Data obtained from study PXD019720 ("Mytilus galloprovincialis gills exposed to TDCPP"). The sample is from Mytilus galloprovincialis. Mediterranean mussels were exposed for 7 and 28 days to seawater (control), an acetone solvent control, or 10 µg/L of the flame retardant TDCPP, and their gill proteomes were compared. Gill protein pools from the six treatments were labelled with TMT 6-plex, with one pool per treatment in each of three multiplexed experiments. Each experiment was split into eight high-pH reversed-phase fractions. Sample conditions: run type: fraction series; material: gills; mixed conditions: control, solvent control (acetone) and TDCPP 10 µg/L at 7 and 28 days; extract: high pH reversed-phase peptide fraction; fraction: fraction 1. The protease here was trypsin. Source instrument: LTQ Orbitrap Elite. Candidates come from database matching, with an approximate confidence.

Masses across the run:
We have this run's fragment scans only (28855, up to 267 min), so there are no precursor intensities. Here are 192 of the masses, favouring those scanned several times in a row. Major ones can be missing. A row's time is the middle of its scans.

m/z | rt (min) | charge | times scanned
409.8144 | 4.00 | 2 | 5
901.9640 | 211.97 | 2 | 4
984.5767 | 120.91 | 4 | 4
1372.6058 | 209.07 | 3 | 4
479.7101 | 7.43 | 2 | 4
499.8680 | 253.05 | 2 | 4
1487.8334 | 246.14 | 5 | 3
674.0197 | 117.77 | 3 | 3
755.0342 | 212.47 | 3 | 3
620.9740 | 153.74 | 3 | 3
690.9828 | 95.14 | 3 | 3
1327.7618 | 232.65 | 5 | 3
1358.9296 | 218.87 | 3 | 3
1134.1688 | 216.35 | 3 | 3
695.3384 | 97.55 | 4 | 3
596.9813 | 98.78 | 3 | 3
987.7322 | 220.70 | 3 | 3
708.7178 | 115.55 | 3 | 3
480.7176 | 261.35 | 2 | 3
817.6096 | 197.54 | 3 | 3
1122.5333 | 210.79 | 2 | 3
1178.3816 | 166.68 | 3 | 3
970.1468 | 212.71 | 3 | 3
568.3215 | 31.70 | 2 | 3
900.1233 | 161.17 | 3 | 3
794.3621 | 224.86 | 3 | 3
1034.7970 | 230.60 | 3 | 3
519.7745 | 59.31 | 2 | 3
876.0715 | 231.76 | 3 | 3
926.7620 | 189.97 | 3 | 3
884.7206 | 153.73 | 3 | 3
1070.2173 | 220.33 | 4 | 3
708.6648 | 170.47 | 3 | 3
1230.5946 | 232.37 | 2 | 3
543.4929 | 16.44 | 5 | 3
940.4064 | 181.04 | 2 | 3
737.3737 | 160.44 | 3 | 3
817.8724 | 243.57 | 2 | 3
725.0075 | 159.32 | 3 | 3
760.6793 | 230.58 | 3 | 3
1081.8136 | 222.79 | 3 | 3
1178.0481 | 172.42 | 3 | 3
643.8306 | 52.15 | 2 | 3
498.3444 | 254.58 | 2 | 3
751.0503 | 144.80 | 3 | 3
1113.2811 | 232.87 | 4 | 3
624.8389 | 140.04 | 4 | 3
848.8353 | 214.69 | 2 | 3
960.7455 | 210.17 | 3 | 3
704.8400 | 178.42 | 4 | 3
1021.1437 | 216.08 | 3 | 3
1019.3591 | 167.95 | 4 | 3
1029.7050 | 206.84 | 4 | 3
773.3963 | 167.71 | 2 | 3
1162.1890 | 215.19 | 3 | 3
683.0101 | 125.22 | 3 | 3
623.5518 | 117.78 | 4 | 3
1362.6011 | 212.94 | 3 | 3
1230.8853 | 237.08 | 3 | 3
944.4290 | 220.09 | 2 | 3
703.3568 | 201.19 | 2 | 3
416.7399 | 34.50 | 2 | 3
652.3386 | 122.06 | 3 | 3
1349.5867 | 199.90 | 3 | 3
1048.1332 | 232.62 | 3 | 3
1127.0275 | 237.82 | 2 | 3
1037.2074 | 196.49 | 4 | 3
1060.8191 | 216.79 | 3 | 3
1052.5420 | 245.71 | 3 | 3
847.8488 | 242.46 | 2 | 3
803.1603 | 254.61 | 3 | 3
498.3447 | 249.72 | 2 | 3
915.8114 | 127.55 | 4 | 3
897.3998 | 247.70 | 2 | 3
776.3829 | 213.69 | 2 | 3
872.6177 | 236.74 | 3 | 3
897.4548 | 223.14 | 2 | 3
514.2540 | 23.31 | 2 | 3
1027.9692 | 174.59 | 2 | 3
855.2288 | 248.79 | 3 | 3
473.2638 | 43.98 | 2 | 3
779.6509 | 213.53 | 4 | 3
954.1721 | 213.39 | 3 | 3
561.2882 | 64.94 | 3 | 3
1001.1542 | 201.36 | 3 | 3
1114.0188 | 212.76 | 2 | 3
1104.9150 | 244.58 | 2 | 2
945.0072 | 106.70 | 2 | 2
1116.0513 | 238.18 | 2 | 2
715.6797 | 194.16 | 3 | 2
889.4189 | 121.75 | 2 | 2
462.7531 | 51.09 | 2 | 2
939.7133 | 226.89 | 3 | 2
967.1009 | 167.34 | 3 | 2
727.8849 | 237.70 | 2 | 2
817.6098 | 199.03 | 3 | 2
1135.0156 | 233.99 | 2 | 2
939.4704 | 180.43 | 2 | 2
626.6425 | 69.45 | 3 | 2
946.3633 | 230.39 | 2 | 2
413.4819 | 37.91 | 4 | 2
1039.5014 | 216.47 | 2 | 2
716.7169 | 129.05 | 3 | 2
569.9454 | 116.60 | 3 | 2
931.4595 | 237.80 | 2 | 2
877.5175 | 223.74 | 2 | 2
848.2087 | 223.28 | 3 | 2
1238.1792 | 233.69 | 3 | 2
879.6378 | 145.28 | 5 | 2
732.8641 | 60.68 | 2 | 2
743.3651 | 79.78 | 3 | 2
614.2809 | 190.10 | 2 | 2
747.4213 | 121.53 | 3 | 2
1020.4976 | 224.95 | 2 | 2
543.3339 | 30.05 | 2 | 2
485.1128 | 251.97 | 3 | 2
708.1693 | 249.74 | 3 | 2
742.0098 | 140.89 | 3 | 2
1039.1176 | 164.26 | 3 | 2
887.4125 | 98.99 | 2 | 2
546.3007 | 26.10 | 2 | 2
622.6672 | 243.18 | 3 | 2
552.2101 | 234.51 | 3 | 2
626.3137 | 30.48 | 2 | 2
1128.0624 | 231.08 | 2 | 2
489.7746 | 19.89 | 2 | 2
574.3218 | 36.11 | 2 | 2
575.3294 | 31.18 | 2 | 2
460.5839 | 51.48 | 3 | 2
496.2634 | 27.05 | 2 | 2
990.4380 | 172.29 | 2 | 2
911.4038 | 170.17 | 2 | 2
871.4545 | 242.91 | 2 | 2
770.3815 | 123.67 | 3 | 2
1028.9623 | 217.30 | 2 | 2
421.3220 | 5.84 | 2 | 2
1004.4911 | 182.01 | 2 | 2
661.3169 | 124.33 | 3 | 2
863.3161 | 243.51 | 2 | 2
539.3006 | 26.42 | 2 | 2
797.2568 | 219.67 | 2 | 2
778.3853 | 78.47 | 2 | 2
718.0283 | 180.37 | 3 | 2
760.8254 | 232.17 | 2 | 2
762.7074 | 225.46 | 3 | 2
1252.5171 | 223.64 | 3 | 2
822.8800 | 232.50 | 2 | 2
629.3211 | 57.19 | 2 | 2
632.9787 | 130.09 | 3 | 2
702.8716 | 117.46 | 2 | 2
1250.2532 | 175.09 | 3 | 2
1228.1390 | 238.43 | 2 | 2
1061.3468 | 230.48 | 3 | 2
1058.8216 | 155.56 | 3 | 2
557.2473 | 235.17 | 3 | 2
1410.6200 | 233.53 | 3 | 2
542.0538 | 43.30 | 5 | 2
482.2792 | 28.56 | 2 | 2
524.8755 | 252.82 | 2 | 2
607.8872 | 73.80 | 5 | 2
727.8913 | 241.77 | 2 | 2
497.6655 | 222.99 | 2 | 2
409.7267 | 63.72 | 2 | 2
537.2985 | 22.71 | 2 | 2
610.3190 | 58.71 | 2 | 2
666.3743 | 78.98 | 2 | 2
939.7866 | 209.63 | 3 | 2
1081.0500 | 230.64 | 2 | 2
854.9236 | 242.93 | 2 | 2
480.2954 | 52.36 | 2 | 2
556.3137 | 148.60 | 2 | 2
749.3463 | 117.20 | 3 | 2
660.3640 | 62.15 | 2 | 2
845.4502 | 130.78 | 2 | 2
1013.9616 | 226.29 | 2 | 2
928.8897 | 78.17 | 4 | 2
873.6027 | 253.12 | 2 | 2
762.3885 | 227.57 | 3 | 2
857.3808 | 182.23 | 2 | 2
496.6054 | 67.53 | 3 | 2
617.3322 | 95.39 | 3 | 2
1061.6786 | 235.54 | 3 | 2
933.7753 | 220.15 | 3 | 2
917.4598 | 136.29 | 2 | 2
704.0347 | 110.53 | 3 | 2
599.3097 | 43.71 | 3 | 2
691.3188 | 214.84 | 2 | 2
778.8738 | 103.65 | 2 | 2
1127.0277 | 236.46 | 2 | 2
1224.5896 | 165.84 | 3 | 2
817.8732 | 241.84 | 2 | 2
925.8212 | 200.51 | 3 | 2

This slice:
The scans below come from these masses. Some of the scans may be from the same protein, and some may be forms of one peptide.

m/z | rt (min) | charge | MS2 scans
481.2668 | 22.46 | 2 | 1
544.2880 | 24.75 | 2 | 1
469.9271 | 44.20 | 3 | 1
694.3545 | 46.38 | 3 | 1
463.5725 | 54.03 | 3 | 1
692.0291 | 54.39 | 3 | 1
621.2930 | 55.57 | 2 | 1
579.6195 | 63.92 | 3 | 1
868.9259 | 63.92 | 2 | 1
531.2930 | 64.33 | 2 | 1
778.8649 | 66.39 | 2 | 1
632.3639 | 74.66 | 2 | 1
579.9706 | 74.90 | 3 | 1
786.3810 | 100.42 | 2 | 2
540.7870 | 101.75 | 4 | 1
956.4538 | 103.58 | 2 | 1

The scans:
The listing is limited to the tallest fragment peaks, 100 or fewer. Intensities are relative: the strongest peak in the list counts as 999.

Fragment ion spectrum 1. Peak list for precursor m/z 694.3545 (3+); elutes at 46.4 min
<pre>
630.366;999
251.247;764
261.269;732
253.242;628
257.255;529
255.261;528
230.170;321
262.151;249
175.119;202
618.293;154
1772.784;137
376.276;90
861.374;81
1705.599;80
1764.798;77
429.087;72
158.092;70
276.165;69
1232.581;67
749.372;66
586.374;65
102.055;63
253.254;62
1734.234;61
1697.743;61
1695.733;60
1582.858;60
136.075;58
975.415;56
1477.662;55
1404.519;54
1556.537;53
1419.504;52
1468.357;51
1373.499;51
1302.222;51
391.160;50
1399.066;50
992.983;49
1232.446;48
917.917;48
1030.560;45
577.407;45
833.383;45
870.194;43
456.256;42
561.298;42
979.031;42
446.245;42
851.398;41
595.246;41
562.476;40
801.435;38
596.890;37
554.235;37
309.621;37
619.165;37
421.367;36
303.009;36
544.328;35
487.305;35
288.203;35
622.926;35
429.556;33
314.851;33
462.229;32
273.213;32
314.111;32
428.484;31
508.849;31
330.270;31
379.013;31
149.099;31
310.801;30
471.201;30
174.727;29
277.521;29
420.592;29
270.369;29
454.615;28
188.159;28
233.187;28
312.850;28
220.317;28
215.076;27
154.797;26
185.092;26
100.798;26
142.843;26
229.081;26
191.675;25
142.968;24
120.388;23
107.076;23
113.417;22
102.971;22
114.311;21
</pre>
Peaks accounted for:
102.055 → Imm-E
158.092 → y1-NH3
175.119 → y1
230.170 → tag ion
262.151 → y2
446.245 → b2
462.229 → y4
561.298 → y5
618.293 → b4
749.372 → y7
833.383 → a6
861.374 → b6
975.415 → b7
Top candidate: (+229.16)-SEGDNENK(+229.16)TSVAESR
Confidence: highly likely

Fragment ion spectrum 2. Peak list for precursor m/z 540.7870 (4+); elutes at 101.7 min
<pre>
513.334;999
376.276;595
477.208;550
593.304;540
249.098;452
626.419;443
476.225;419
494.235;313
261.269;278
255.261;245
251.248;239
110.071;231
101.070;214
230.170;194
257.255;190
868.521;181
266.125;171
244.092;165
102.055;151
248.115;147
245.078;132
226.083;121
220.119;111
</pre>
Peaks accounted for:
101.070 → a1
102.055 → Imm-E
110.071 → Imm-H
230.170 → tag ion
244.092 → internal QD
245.078 → internal DE
248.115 → b2-H2O
249.098 → b2-NH3
266.125 → b2
376.276 → y1
476.225 → b4-H2O
477.208 → b4-NH3
494.235 → b4
513.334 → y2
593.304 → b5
626.419 → y3
868.521 → y5
Top candidate: QHIDVVQDEVENQLHK(+229.16)
Confidence: highly likely

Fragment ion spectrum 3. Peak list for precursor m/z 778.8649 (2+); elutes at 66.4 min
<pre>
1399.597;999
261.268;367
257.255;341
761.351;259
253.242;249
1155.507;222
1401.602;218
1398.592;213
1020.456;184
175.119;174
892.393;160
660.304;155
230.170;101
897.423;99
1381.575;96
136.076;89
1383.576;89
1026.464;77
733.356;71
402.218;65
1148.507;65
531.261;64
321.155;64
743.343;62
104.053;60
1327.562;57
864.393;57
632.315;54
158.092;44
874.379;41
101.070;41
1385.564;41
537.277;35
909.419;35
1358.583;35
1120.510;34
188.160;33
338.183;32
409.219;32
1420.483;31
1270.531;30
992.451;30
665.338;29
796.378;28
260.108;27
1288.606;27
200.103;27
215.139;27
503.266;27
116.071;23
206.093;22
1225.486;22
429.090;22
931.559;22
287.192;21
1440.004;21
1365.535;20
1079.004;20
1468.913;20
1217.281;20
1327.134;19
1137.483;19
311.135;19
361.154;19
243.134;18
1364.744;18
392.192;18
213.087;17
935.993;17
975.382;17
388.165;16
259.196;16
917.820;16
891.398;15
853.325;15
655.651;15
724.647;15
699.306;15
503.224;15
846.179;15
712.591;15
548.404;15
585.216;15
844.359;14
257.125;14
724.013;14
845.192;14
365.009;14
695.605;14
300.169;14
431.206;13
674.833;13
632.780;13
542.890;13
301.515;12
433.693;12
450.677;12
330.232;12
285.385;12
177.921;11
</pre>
Peaks accounted for:
101.070 → Imm-Q
104.053 → Imm-M
136.076 → Imm-Y
158.092 → y1-NH3
175.119 → y1
230.170 → tag ion
259.196 → a1
287.192 → b1
321.155 → y2-NH3
338.183 → y2
361.154 → internal TMQ
388.165 → internal MQQ
392.192 → y3-NH3
402.218 → b2
409.219 → y3
503.266 → a3
531.261 → b3
537.277 → y4
660.304 → b4
665.338 → y5
733.356 → a5
743.343 → b5-H2O
761.351 → b5
796.378 → y6
864.393 → a6
874.379 → b6-H2O
892.393 → b6
897.423 → y7
992.451 → a7
1020.456 → b7
1026.464 → y8
1120.510 → a8
1148.507 → b8
1155.507 → y9
1270.531 → y10
Top candidate: (+229.16)-GDEETMQQAYR
Confidence: almost certain

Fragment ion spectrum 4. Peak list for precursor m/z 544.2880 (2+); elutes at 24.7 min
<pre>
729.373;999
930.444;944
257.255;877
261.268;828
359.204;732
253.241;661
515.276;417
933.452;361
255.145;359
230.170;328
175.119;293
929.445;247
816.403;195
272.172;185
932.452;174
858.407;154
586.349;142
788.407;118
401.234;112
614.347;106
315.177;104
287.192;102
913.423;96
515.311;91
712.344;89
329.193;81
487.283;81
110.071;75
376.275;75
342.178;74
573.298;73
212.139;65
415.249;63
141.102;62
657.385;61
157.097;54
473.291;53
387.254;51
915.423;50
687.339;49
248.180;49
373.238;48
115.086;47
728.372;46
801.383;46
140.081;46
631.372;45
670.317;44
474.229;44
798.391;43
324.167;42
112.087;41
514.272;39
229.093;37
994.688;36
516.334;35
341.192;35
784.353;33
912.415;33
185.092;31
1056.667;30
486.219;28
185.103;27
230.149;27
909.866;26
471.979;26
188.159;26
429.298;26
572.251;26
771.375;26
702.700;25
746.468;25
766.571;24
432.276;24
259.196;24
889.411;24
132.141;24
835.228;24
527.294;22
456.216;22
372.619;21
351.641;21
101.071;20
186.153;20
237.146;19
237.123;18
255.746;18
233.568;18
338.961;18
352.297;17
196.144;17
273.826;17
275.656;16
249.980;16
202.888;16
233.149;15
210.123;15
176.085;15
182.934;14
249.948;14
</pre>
Peaks accounted for:
112.087 → Imm-R-NH3
175.119 → y1
230.170 → tag ion
255.145 → y2-NH3
259.196 → a1
272.172 → y2
287.192 → b1
341.192 → y3-H2O
342.178 → y3-NH3
359.204 → y3
373.238 → a2
401.234 → b2
456.216 → y4-H2O
474.229 → y4
487.283 → a3
515.276 → b3
573.298 → y5
586.349 → a4
614.347 → b4
670.317 → y6-NH3
687.339 → y6
712.344 → b5-NH3
729.373 → b5
784.353 → y7-NH3
788.407 → a6
798.391 → b6-H2O
801.383 → y7
816.403 → b6
Top candidate: (+229.16)-GNNVDSPR
Confidence: almost certain

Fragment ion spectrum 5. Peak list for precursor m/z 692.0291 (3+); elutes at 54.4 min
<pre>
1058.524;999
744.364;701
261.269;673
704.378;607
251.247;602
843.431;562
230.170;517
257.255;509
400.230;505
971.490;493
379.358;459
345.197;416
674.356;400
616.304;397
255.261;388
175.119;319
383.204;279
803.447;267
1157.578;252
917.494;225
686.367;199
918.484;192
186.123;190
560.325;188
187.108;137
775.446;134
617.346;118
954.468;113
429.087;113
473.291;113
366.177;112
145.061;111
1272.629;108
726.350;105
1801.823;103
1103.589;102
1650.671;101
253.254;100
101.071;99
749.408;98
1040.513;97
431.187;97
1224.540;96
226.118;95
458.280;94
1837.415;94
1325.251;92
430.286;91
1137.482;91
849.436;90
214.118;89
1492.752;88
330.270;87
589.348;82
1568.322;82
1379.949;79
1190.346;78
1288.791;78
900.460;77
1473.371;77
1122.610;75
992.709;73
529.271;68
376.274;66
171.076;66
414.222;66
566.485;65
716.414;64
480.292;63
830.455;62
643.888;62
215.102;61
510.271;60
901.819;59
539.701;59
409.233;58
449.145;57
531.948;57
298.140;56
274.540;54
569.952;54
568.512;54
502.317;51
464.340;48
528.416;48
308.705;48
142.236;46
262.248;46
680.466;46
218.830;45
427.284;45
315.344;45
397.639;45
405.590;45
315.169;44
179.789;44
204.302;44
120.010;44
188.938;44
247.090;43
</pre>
Peaks accounted for:
101.071 → Imm-Q
145.061 → b2
175.119 → y1
186.123 → internal VN-CO
187.108 → internal VS
214.118 → internal VN
215.102 → internal DV
226.118 → internal PQ
230.170 → tag ion
315.169 → internal VSQ
383.204 → y3-NH3
400.230 → y3
473.291 → internal K(+229.16)D
502.317 → internal GSK(+229.16)
529.271 → y4
560.325 → internal SK(+229.16)D
589.348 → b4
616.304 → y5
617.346 → internal GSK(+229.16)D
704.378 → b5
726.350 → y6-H2O
744.364 → y6
775.446 → a6
803.447 → b6
843.431 → y7
900.460 → b7-NH3
917.494 → b7
954.468 → y8-NH3
971.490 → y8
1040.513 → y9-H2O
1058.524 → y9
1103.589 → b9
Top candidate: SGSK(+229.16)DVNVSQVQSEPQR
Confidence: almost certain

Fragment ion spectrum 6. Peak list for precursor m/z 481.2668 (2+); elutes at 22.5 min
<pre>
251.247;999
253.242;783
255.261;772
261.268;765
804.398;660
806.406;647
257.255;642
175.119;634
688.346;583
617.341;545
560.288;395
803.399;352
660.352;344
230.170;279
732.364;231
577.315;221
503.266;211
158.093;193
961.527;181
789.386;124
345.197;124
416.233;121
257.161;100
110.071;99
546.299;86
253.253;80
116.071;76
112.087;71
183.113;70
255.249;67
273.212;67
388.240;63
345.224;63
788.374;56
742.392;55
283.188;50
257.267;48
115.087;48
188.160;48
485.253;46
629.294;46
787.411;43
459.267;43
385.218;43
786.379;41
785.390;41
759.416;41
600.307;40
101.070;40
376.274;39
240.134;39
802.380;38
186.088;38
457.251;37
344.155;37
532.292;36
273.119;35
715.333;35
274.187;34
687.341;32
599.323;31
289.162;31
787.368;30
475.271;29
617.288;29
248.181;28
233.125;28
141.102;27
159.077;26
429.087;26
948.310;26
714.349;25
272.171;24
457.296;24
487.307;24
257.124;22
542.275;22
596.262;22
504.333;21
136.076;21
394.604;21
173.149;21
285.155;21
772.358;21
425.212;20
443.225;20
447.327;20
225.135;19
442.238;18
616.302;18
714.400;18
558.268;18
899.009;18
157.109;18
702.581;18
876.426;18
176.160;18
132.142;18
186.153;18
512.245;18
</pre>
Peaks accounted for:
101.070 → Imm-Q
112.087 → Imm-R-NH3
157.109 → y1-H2O
158.093 → y1-NH3
175.119 → y1
230.170 → tag ion
257.161 → y2-NH3
273.119 → internal SGQ
274.187 → y2
285.155 → internal GQV
344.155 → internal ASGQ
345.197 → b1
385.218 → y3-NH3
388.240 → a2
416.233 → b2
442.238 → y4-NH3
459.267 → y4
475.271 → a3
485.253 → b3-H2O
503.266 → b3
532.292 → a4
542.275 → b4-H2O
546.299 → y5
560.288 → b4
599.323 → y6-H2O
600.307 → y6-NH3
617.341 → y6
660.352 → a5
688.346 → b5
759.416 → a6
787.411 → b6
961.527 → parent
Top candidate: (+229.16)-DASGQVR
Confidence: almost certain

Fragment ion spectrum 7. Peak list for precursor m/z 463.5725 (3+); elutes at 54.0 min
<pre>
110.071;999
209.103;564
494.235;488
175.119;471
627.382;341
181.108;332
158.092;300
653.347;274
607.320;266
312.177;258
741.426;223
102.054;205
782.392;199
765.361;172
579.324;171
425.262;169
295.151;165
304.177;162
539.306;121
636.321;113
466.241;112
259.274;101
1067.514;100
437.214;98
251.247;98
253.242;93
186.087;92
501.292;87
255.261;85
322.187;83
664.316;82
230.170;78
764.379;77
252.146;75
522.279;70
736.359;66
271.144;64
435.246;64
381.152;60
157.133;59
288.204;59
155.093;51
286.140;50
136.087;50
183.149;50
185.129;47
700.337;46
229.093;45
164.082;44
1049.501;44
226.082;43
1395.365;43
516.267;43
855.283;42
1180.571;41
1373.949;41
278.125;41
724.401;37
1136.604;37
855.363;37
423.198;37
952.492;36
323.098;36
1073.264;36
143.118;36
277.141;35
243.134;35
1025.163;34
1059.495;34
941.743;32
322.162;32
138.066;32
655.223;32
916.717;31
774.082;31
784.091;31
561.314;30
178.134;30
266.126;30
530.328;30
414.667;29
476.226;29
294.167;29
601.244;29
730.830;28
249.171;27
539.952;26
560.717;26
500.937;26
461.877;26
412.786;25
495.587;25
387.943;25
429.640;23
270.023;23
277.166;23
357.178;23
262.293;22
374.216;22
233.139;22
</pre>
Peaks accounted for:
102.054 → Imm-E
110.071 → Imm-H
157.133 → internal AL-CO
158.092 → y1-NH3
175.119 → y1
181.108 → a2
185.129 → internal AL
209.103 → b2
229.093 → internal NN
243.134 → internal LE
286.140 → internal LDG
294.167 → y2-H2O
295.151 → y2-NH3
304.177 → b3-H2O
312.177 → y2
322.187 → b3
357.178 → internal LEN
425.262 → y3
437.214 → b4
466.241 → a5
476.226 → b5-H2O
494.235 → b5
522.279 → y4-NH3
539.306 → y4
579.324 → a6
607.320 → b6
636.321 → y5-NH3
653.347 → y5
736.359 → b7
764.379 → y6-H2O
765.361 → y6-NH3
782.392 → y6
952.492 → y8
1049.501 → y9-H2O
1067.514 → y9
Top candidate: HALDGLENNLHR
Confidence: almost certain

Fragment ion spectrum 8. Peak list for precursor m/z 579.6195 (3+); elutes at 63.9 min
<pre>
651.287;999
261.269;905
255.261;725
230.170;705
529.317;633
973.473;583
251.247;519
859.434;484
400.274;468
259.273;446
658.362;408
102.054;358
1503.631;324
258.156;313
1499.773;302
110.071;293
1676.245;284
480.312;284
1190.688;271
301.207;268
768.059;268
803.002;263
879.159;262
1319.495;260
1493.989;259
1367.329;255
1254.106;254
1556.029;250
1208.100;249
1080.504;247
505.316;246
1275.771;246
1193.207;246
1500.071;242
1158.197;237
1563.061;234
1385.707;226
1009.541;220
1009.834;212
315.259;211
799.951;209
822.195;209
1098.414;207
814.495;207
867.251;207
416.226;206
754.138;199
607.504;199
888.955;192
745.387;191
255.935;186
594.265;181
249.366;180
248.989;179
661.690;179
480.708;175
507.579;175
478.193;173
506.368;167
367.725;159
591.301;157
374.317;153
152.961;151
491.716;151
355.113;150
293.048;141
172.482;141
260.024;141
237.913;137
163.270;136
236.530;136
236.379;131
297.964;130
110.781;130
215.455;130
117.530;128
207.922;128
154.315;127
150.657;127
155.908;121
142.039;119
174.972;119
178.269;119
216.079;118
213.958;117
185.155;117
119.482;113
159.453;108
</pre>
Peaks accounted for:
102.054 → Imm-E
230.170 → tag ion
258.156 → y2-H2O
301.207 → b1
400.274 → b2
416.226 → y4-H2O
529.317 → b3
594.265 → y5
651.287 → y6
658.362 → b4
745.387 → b5
859.434 → b7
973.473 → b8
Top candidate: (+229.16)-AVEESGGNLGC(+57.02)TGTR
Confidence: almost certain

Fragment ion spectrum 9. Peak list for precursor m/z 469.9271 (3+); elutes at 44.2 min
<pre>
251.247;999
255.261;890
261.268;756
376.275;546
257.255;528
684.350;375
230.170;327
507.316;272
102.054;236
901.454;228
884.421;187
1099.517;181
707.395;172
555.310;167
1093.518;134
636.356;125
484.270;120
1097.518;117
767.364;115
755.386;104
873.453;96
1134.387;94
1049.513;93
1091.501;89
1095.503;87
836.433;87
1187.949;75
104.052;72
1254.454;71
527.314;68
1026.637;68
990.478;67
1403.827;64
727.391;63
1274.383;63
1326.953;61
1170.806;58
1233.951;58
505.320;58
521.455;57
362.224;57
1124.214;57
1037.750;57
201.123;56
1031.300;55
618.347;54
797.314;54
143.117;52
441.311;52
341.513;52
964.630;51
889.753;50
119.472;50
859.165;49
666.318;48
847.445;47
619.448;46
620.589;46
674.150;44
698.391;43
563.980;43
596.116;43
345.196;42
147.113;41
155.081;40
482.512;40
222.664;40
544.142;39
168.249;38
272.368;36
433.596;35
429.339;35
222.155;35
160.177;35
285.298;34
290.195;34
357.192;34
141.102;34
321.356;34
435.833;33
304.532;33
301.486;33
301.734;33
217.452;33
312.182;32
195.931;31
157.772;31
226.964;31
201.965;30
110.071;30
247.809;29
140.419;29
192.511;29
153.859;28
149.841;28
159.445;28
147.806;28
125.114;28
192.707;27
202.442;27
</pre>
Peaks accounted for:
102.054 → Imm-E
104.052 → Imm-M
230.170 → tag ion
345.196 → b1
376.275 → y1
484.270 → b2-NH3
507.316 → y2
555.310 → b3-NH3
618.347 → y3-H2O
636.356 → y3
684.350 → b4-NH3
707.395 → y4
755.386 → b5-NH3
836.433 → y5
873.453 → a6
884.421 → b6-NH3
901.454 → b6
Top candidate: (+229.16)-DRAEAEMK(+229.16)
Confidence: almost certain

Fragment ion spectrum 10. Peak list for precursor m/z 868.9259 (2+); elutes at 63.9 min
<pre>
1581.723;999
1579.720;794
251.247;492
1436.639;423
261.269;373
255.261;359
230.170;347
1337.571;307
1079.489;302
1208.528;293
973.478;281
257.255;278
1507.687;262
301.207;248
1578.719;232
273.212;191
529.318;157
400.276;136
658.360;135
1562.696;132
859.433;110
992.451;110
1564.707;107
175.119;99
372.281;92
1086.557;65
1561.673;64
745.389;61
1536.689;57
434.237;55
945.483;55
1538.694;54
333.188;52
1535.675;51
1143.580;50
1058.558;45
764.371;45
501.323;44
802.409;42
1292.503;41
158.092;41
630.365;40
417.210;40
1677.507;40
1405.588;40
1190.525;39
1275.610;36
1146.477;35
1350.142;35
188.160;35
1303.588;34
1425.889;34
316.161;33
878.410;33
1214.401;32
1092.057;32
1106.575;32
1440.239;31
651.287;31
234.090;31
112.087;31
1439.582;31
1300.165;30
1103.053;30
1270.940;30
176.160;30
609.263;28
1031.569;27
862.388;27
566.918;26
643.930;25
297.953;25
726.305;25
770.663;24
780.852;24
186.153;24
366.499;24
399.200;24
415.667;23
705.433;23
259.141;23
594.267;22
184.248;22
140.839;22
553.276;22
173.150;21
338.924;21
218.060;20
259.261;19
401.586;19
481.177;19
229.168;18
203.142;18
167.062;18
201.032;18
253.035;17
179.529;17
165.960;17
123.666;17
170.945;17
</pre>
The same neutral mass as scan 8, in a different charge state and at about the same time. Shared peaks include that scan's b2, b3, b4, b5, b7, b8, y5 and y6.
Peaks accounted for:
112.087 → Imm-R-NH3
158.092 → y1-NH3
175.119 → y1
230.170 → tag ion
259.141 → y2-NH3
273.212 → a1
301.207 → b1
316.161 → y3-NH3
333.188 → y3
372.281 → a2
400.276 → b2
417.210 → y4-NH3
434.237 → y4
501.323 → a3
529.318 → b3
594.267 → y5
630.365 → a4
651.287 → y6
658.360 → b4
745.389 → b5
764.371 → y7
802.409 → b6
859.433 → b7
878.410 → y8
945.483 → a8
973.478 → b8
992.451 → y10
1079.489 → y11
1086.557 → b9
1143.580 → b10
1190.525 → y12-H2O
1208.528 → y12
1337.571 → y13
1436.639 → y14
Top candidate: (+229.16)-AVEESGGNLGC(+57.02)TGTR
Confidence: almost certain

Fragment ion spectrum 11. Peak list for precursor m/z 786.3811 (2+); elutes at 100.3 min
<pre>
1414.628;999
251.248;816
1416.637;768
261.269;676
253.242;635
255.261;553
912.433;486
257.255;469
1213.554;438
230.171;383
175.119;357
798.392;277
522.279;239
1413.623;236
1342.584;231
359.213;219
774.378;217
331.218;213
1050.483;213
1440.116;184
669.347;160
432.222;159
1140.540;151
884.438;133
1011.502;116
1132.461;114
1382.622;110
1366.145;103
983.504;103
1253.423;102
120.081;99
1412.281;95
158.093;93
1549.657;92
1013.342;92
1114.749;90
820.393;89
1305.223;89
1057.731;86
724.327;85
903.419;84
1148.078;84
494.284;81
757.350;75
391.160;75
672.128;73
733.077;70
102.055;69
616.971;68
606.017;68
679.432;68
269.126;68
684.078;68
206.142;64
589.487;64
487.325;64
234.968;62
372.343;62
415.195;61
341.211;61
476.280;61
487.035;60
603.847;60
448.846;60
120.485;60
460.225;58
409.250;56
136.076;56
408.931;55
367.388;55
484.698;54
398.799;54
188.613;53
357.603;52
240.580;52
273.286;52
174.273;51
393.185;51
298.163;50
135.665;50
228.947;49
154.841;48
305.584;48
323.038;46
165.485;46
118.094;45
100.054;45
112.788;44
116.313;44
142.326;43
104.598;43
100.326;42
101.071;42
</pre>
Peaks accounted for:
101.071 → Imm-Q
102.055 → Imm-E
120.081 → Imm-F
136.076 → Imm-Y
158.093 → y1-NH3
175.119 → y1
230.171 → tag ion
331.218 → a1
359.213 → b1
391.160 → internal FEN
415.195 → y3-NH3
432.222 → y3
494.284 → a2
522.279 → b2
669.347 → b3
757.350 → y6-NH3
774.378 → y6
798.392 → b4
884.438 → a5
903.419 → y7
912.433 → b5
983.504 → a6
1011.502 → b6
1050.483 → y8
1140.540 → b7
1213.554 → y9
Top candidate: (+229.16)-EYFENVEQER
Confidence: almost certain

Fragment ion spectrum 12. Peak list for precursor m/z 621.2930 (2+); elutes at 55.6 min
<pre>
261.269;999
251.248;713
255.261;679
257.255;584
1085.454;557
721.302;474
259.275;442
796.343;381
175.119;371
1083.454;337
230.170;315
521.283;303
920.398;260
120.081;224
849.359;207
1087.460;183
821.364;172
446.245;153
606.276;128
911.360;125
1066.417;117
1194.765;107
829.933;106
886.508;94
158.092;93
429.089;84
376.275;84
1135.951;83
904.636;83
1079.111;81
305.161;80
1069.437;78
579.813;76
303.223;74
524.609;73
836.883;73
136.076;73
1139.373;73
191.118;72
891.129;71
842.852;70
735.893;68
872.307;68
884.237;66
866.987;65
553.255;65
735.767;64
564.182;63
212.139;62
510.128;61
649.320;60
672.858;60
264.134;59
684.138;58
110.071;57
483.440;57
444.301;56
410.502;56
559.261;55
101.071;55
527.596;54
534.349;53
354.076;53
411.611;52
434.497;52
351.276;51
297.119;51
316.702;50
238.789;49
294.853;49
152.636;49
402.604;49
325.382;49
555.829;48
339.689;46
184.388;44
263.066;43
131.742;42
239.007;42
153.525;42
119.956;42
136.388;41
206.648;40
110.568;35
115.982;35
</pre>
Peaks accounted for:
101.071 → Imm-Q
120.081 → Imm-F
158.092 → y1-NH3
175.119 → y1
230.170 → tag ion
303.223 → a1
305.161 → y2-NH3
446.245 → b2
521.283 → y4
606.276 → b3
721.302 → b4
796.343 → y6
821.364 → a5
849.359 → b5
911.360 → y7
920.398 → b6
Top candidate: (+229.16)-TDC(+57.02)DQAFR
Confidence: almost certain

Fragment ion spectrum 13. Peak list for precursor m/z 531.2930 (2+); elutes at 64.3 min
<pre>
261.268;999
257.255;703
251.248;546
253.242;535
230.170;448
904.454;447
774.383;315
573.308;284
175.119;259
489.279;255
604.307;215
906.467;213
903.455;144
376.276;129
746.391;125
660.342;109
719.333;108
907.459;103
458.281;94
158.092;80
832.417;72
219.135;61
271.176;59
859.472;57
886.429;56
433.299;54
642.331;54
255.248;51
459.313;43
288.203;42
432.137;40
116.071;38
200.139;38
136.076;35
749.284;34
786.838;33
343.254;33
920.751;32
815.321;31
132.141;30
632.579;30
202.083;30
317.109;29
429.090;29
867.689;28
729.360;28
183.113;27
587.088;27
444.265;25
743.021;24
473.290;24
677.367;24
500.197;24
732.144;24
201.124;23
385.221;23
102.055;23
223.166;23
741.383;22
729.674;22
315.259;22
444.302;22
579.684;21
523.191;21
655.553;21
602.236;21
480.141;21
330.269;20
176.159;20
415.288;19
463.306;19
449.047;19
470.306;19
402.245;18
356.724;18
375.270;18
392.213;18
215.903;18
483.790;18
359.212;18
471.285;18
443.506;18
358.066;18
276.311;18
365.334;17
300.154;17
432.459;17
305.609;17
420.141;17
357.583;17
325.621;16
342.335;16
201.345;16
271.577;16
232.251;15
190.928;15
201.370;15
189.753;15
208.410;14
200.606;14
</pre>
Peaks accounted for:
158.092 → y1-NH3
175.119 → y1
230.170 → tag ion
271.176 → y2-NH3
288.203 → y2
315.259 → a1
317.109 → internal DSN
343.254 → b1
385.221 → y3-NH3
402.245 → y3
432.137 → internal DDSN
458.281 → b2
489.279 → y4
573.308 → b3
604.307 → y5
642.331 → b4-H2O
660.342 → b4
719.333 → y6
746.391 → a5
774.383 → b5
Top candidate: (+229.16)-IDDSNIR
Confidence: almost certain

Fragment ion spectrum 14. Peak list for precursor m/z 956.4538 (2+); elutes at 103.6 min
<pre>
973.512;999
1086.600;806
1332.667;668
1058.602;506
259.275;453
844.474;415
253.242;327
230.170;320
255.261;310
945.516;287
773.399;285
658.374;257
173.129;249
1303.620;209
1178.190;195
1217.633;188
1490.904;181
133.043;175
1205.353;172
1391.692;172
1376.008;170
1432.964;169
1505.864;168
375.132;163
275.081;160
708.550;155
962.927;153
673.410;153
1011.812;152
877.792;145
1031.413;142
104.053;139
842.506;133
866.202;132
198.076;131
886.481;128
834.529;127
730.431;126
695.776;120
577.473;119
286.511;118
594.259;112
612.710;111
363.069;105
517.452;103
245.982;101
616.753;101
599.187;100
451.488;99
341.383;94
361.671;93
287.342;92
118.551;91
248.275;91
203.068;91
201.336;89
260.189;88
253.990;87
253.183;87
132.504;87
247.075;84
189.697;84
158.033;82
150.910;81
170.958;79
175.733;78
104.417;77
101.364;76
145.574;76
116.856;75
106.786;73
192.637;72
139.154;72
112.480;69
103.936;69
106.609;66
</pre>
Peaks accounted for:
104.053 → Imm-M
133.043 → Imm-C(cam)
173.129 → a2
230.170 → tag ion
375.132 → y3-NH3
658.374 → internal K(+229.16)GNE
673.410 → b4
730.431 → b5
844.474 → b6
945.516 → a7
973.512 → b7
1058.602 → a8
1086.600 → b8
1217.633 → b9
1332.667 → b10
Top candidate: TVDK(+229.16)GNELMDSTC(+57.02)NV
Confidence: almost certain

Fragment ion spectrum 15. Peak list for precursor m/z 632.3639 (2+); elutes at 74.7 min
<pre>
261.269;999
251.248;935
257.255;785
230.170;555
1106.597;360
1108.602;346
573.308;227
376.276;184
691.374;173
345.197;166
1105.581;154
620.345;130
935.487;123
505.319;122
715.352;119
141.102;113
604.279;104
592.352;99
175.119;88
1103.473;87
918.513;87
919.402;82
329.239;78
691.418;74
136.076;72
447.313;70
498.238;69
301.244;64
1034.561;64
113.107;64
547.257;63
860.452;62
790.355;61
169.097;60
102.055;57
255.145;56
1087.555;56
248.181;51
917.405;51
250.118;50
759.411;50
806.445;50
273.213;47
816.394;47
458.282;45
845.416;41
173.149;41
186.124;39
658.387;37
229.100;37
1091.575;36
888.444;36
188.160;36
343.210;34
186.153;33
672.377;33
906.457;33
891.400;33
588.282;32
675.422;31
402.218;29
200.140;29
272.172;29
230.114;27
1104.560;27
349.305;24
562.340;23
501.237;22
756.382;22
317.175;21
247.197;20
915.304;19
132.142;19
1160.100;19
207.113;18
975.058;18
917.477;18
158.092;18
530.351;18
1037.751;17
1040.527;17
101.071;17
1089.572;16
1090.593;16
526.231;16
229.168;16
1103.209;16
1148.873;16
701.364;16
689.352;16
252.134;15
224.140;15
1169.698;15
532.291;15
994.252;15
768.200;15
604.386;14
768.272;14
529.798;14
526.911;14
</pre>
Peaks accounted for:
102.055 → Imm-E
230.170 → tag ion
301.244 → a1
329.239 → b1
376.276 → y1
458.282 → b2
505.319 → y2
573.308 → b3
592.352 → y3
672.377 → b4
691.418 → y4
759.411 → b5
806.445 → y5
860.452 → a6
888.444 → b6
917.477 → y6-H2O
935.487 → y6
Top candidate: (+229.16)-VEDVSEK(+229.16)
Confidence: highly likely

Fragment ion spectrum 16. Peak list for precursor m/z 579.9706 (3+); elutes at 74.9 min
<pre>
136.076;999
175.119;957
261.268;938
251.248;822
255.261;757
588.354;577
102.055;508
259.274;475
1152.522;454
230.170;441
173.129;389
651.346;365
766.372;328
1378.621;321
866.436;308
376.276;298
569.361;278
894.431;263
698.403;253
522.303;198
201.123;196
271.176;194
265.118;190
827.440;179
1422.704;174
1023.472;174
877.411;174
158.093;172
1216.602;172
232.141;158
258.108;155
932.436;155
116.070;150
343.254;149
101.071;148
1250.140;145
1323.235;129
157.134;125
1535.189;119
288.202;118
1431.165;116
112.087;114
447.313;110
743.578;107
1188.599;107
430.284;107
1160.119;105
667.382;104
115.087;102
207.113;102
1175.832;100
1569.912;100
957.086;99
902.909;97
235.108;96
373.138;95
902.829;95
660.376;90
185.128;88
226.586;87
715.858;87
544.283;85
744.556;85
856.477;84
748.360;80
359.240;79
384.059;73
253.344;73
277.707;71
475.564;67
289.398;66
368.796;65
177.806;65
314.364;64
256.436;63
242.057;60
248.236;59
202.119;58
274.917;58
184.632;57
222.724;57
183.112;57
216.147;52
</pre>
Peaks accounted for:
101.071 → Imm-Q
102.055 → Imm-E
112.087 → Imm-R-NH3
136.076 → Imm-Y
158.093 → y1-NH3
175.119 → y1
230.170 → tag ion
271.176 → y2-NH3
288.202 → y2
343.254 → b1
359.240 → y3
373.138 → internal EQD
430.284 → b2
522.303 → y4
544.283 → b7(2+)
569.361 → b3-NH3
651.346 → y5
698.403 → b4-NH3
748.360 → y6-H2O
766.372 → y6
827.440 → b5-NH3
877.411 → y7-NH3
894.431 → y7
1023.472 → y8
1152.522 → y9
1188.599 → a8
1216.602 → b8
1378.621 → y11-NH3
Top candidate: (+229.16)-ISREEQDEYAIR
Confidence: almost certain

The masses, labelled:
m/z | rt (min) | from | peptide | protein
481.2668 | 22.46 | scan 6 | (+229.16)-DASGQVR | Tektin (A0A8B6CY60)
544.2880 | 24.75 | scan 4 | (+229.16)-GNNVDSPR | glutamine--fructose-6-phosphate transaminase (isomerizing) (A0A8B6F0E5)
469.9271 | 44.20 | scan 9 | (+229.16)-DRAEAEMK(+229.16) | Tektin (A0A8B6CY60)
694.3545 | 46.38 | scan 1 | (+229.16)-SEGDNENK(+229.16)TSVAESR | Dynein heavy chain, axonemal (A0A8B6GIW3)
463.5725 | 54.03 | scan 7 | HALDGLENNLHR | Tektin (A0A8B6CY60)
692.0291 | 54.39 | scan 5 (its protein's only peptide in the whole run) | SGSK(+229.16)DVNVSQVQSEPQR | Ubiquinol-cytochrome c reductase iron-sulfur subunit (A0A8B6CGQ6) (rests on one peptide)
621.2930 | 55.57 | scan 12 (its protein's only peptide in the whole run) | (+229.16)-TDC(+57.02)DQAFR | Coiled-coil domain-containing protein 181 (A0A8B6CN81) (rests on one peptide)
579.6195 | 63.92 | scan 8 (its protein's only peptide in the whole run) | (+229.16)-AVEESGGNLGC(+57.02)TGTR | Ubiquinol-cytochrome c reductase core subunit 2 (A0A8B6BL03) (rests on one peptide)
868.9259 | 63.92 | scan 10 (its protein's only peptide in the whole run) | (+229.16)-AVEESGGNLGC(+57.02)TGTR | Ubiquinol-cytochrome c reductase core subunit 2 (A0A8B6BL03) (rests on one peptide)
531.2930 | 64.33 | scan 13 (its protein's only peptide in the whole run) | (+229.16)-IDDSNIR | receptor protein-tyrosine kinase (A0A8B6DH21) (rests on one peptide)
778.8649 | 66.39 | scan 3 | (+229.16)-GDEETMQQAYR | glutamine--fructose-6-phosphate transaminase (isomerizing) (A0A8B6F0E5)
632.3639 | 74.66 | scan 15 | (+229.16)-VEDVSEK(+229.16) | Metastasis-associated protein MTA (A0A8B6DSR0)
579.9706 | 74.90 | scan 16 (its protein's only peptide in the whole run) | (+229.16)-ISREEQDEYAIR | protein-glutamine gamma-glutamyltransferase (A0A8B6FD26) (rests on one peptide)
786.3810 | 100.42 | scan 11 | (+229.16)-EYFENVEQER | Dynein heavy chain, axonemal (A0A8B6GIW3)
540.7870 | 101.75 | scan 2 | QHIDVVQDEVENQLHK(+229.16) | Tektin (A0A8B6CY60)
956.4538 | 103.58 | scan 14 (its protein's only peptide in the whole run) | TVDK(+229.16)GNELMDSTC(+57.02)NV | Matrix metalloproteinase-14 (Membrane-inserted) (A0A8B6GWE8) (rests on one peptide)

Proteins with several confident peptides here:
- Scans 1 and 11: 2 peptides of Dynein heavy chain, axonemal (MGAL_10B085379, A0A8B6GIW3). These scans cover residues 102-116 and 779-788 of its 1549 residues.
- Scans 2, 6, 7 and 9: 4 peptides of Tektin (MGAL_10B039022, A0A8B6CY60). These scans cover residues 32-38, 123-138, 226-233 and 360-371 of its 422 residues.
- Scans 3 and 4: 2 peptides of glutamine--fructose-6-phosphate transaminase (isomerizing) (MGAL_10B021185, A0A8B6F0E5). These scans cover residues 464-474 and 506-513 of its 524 residues.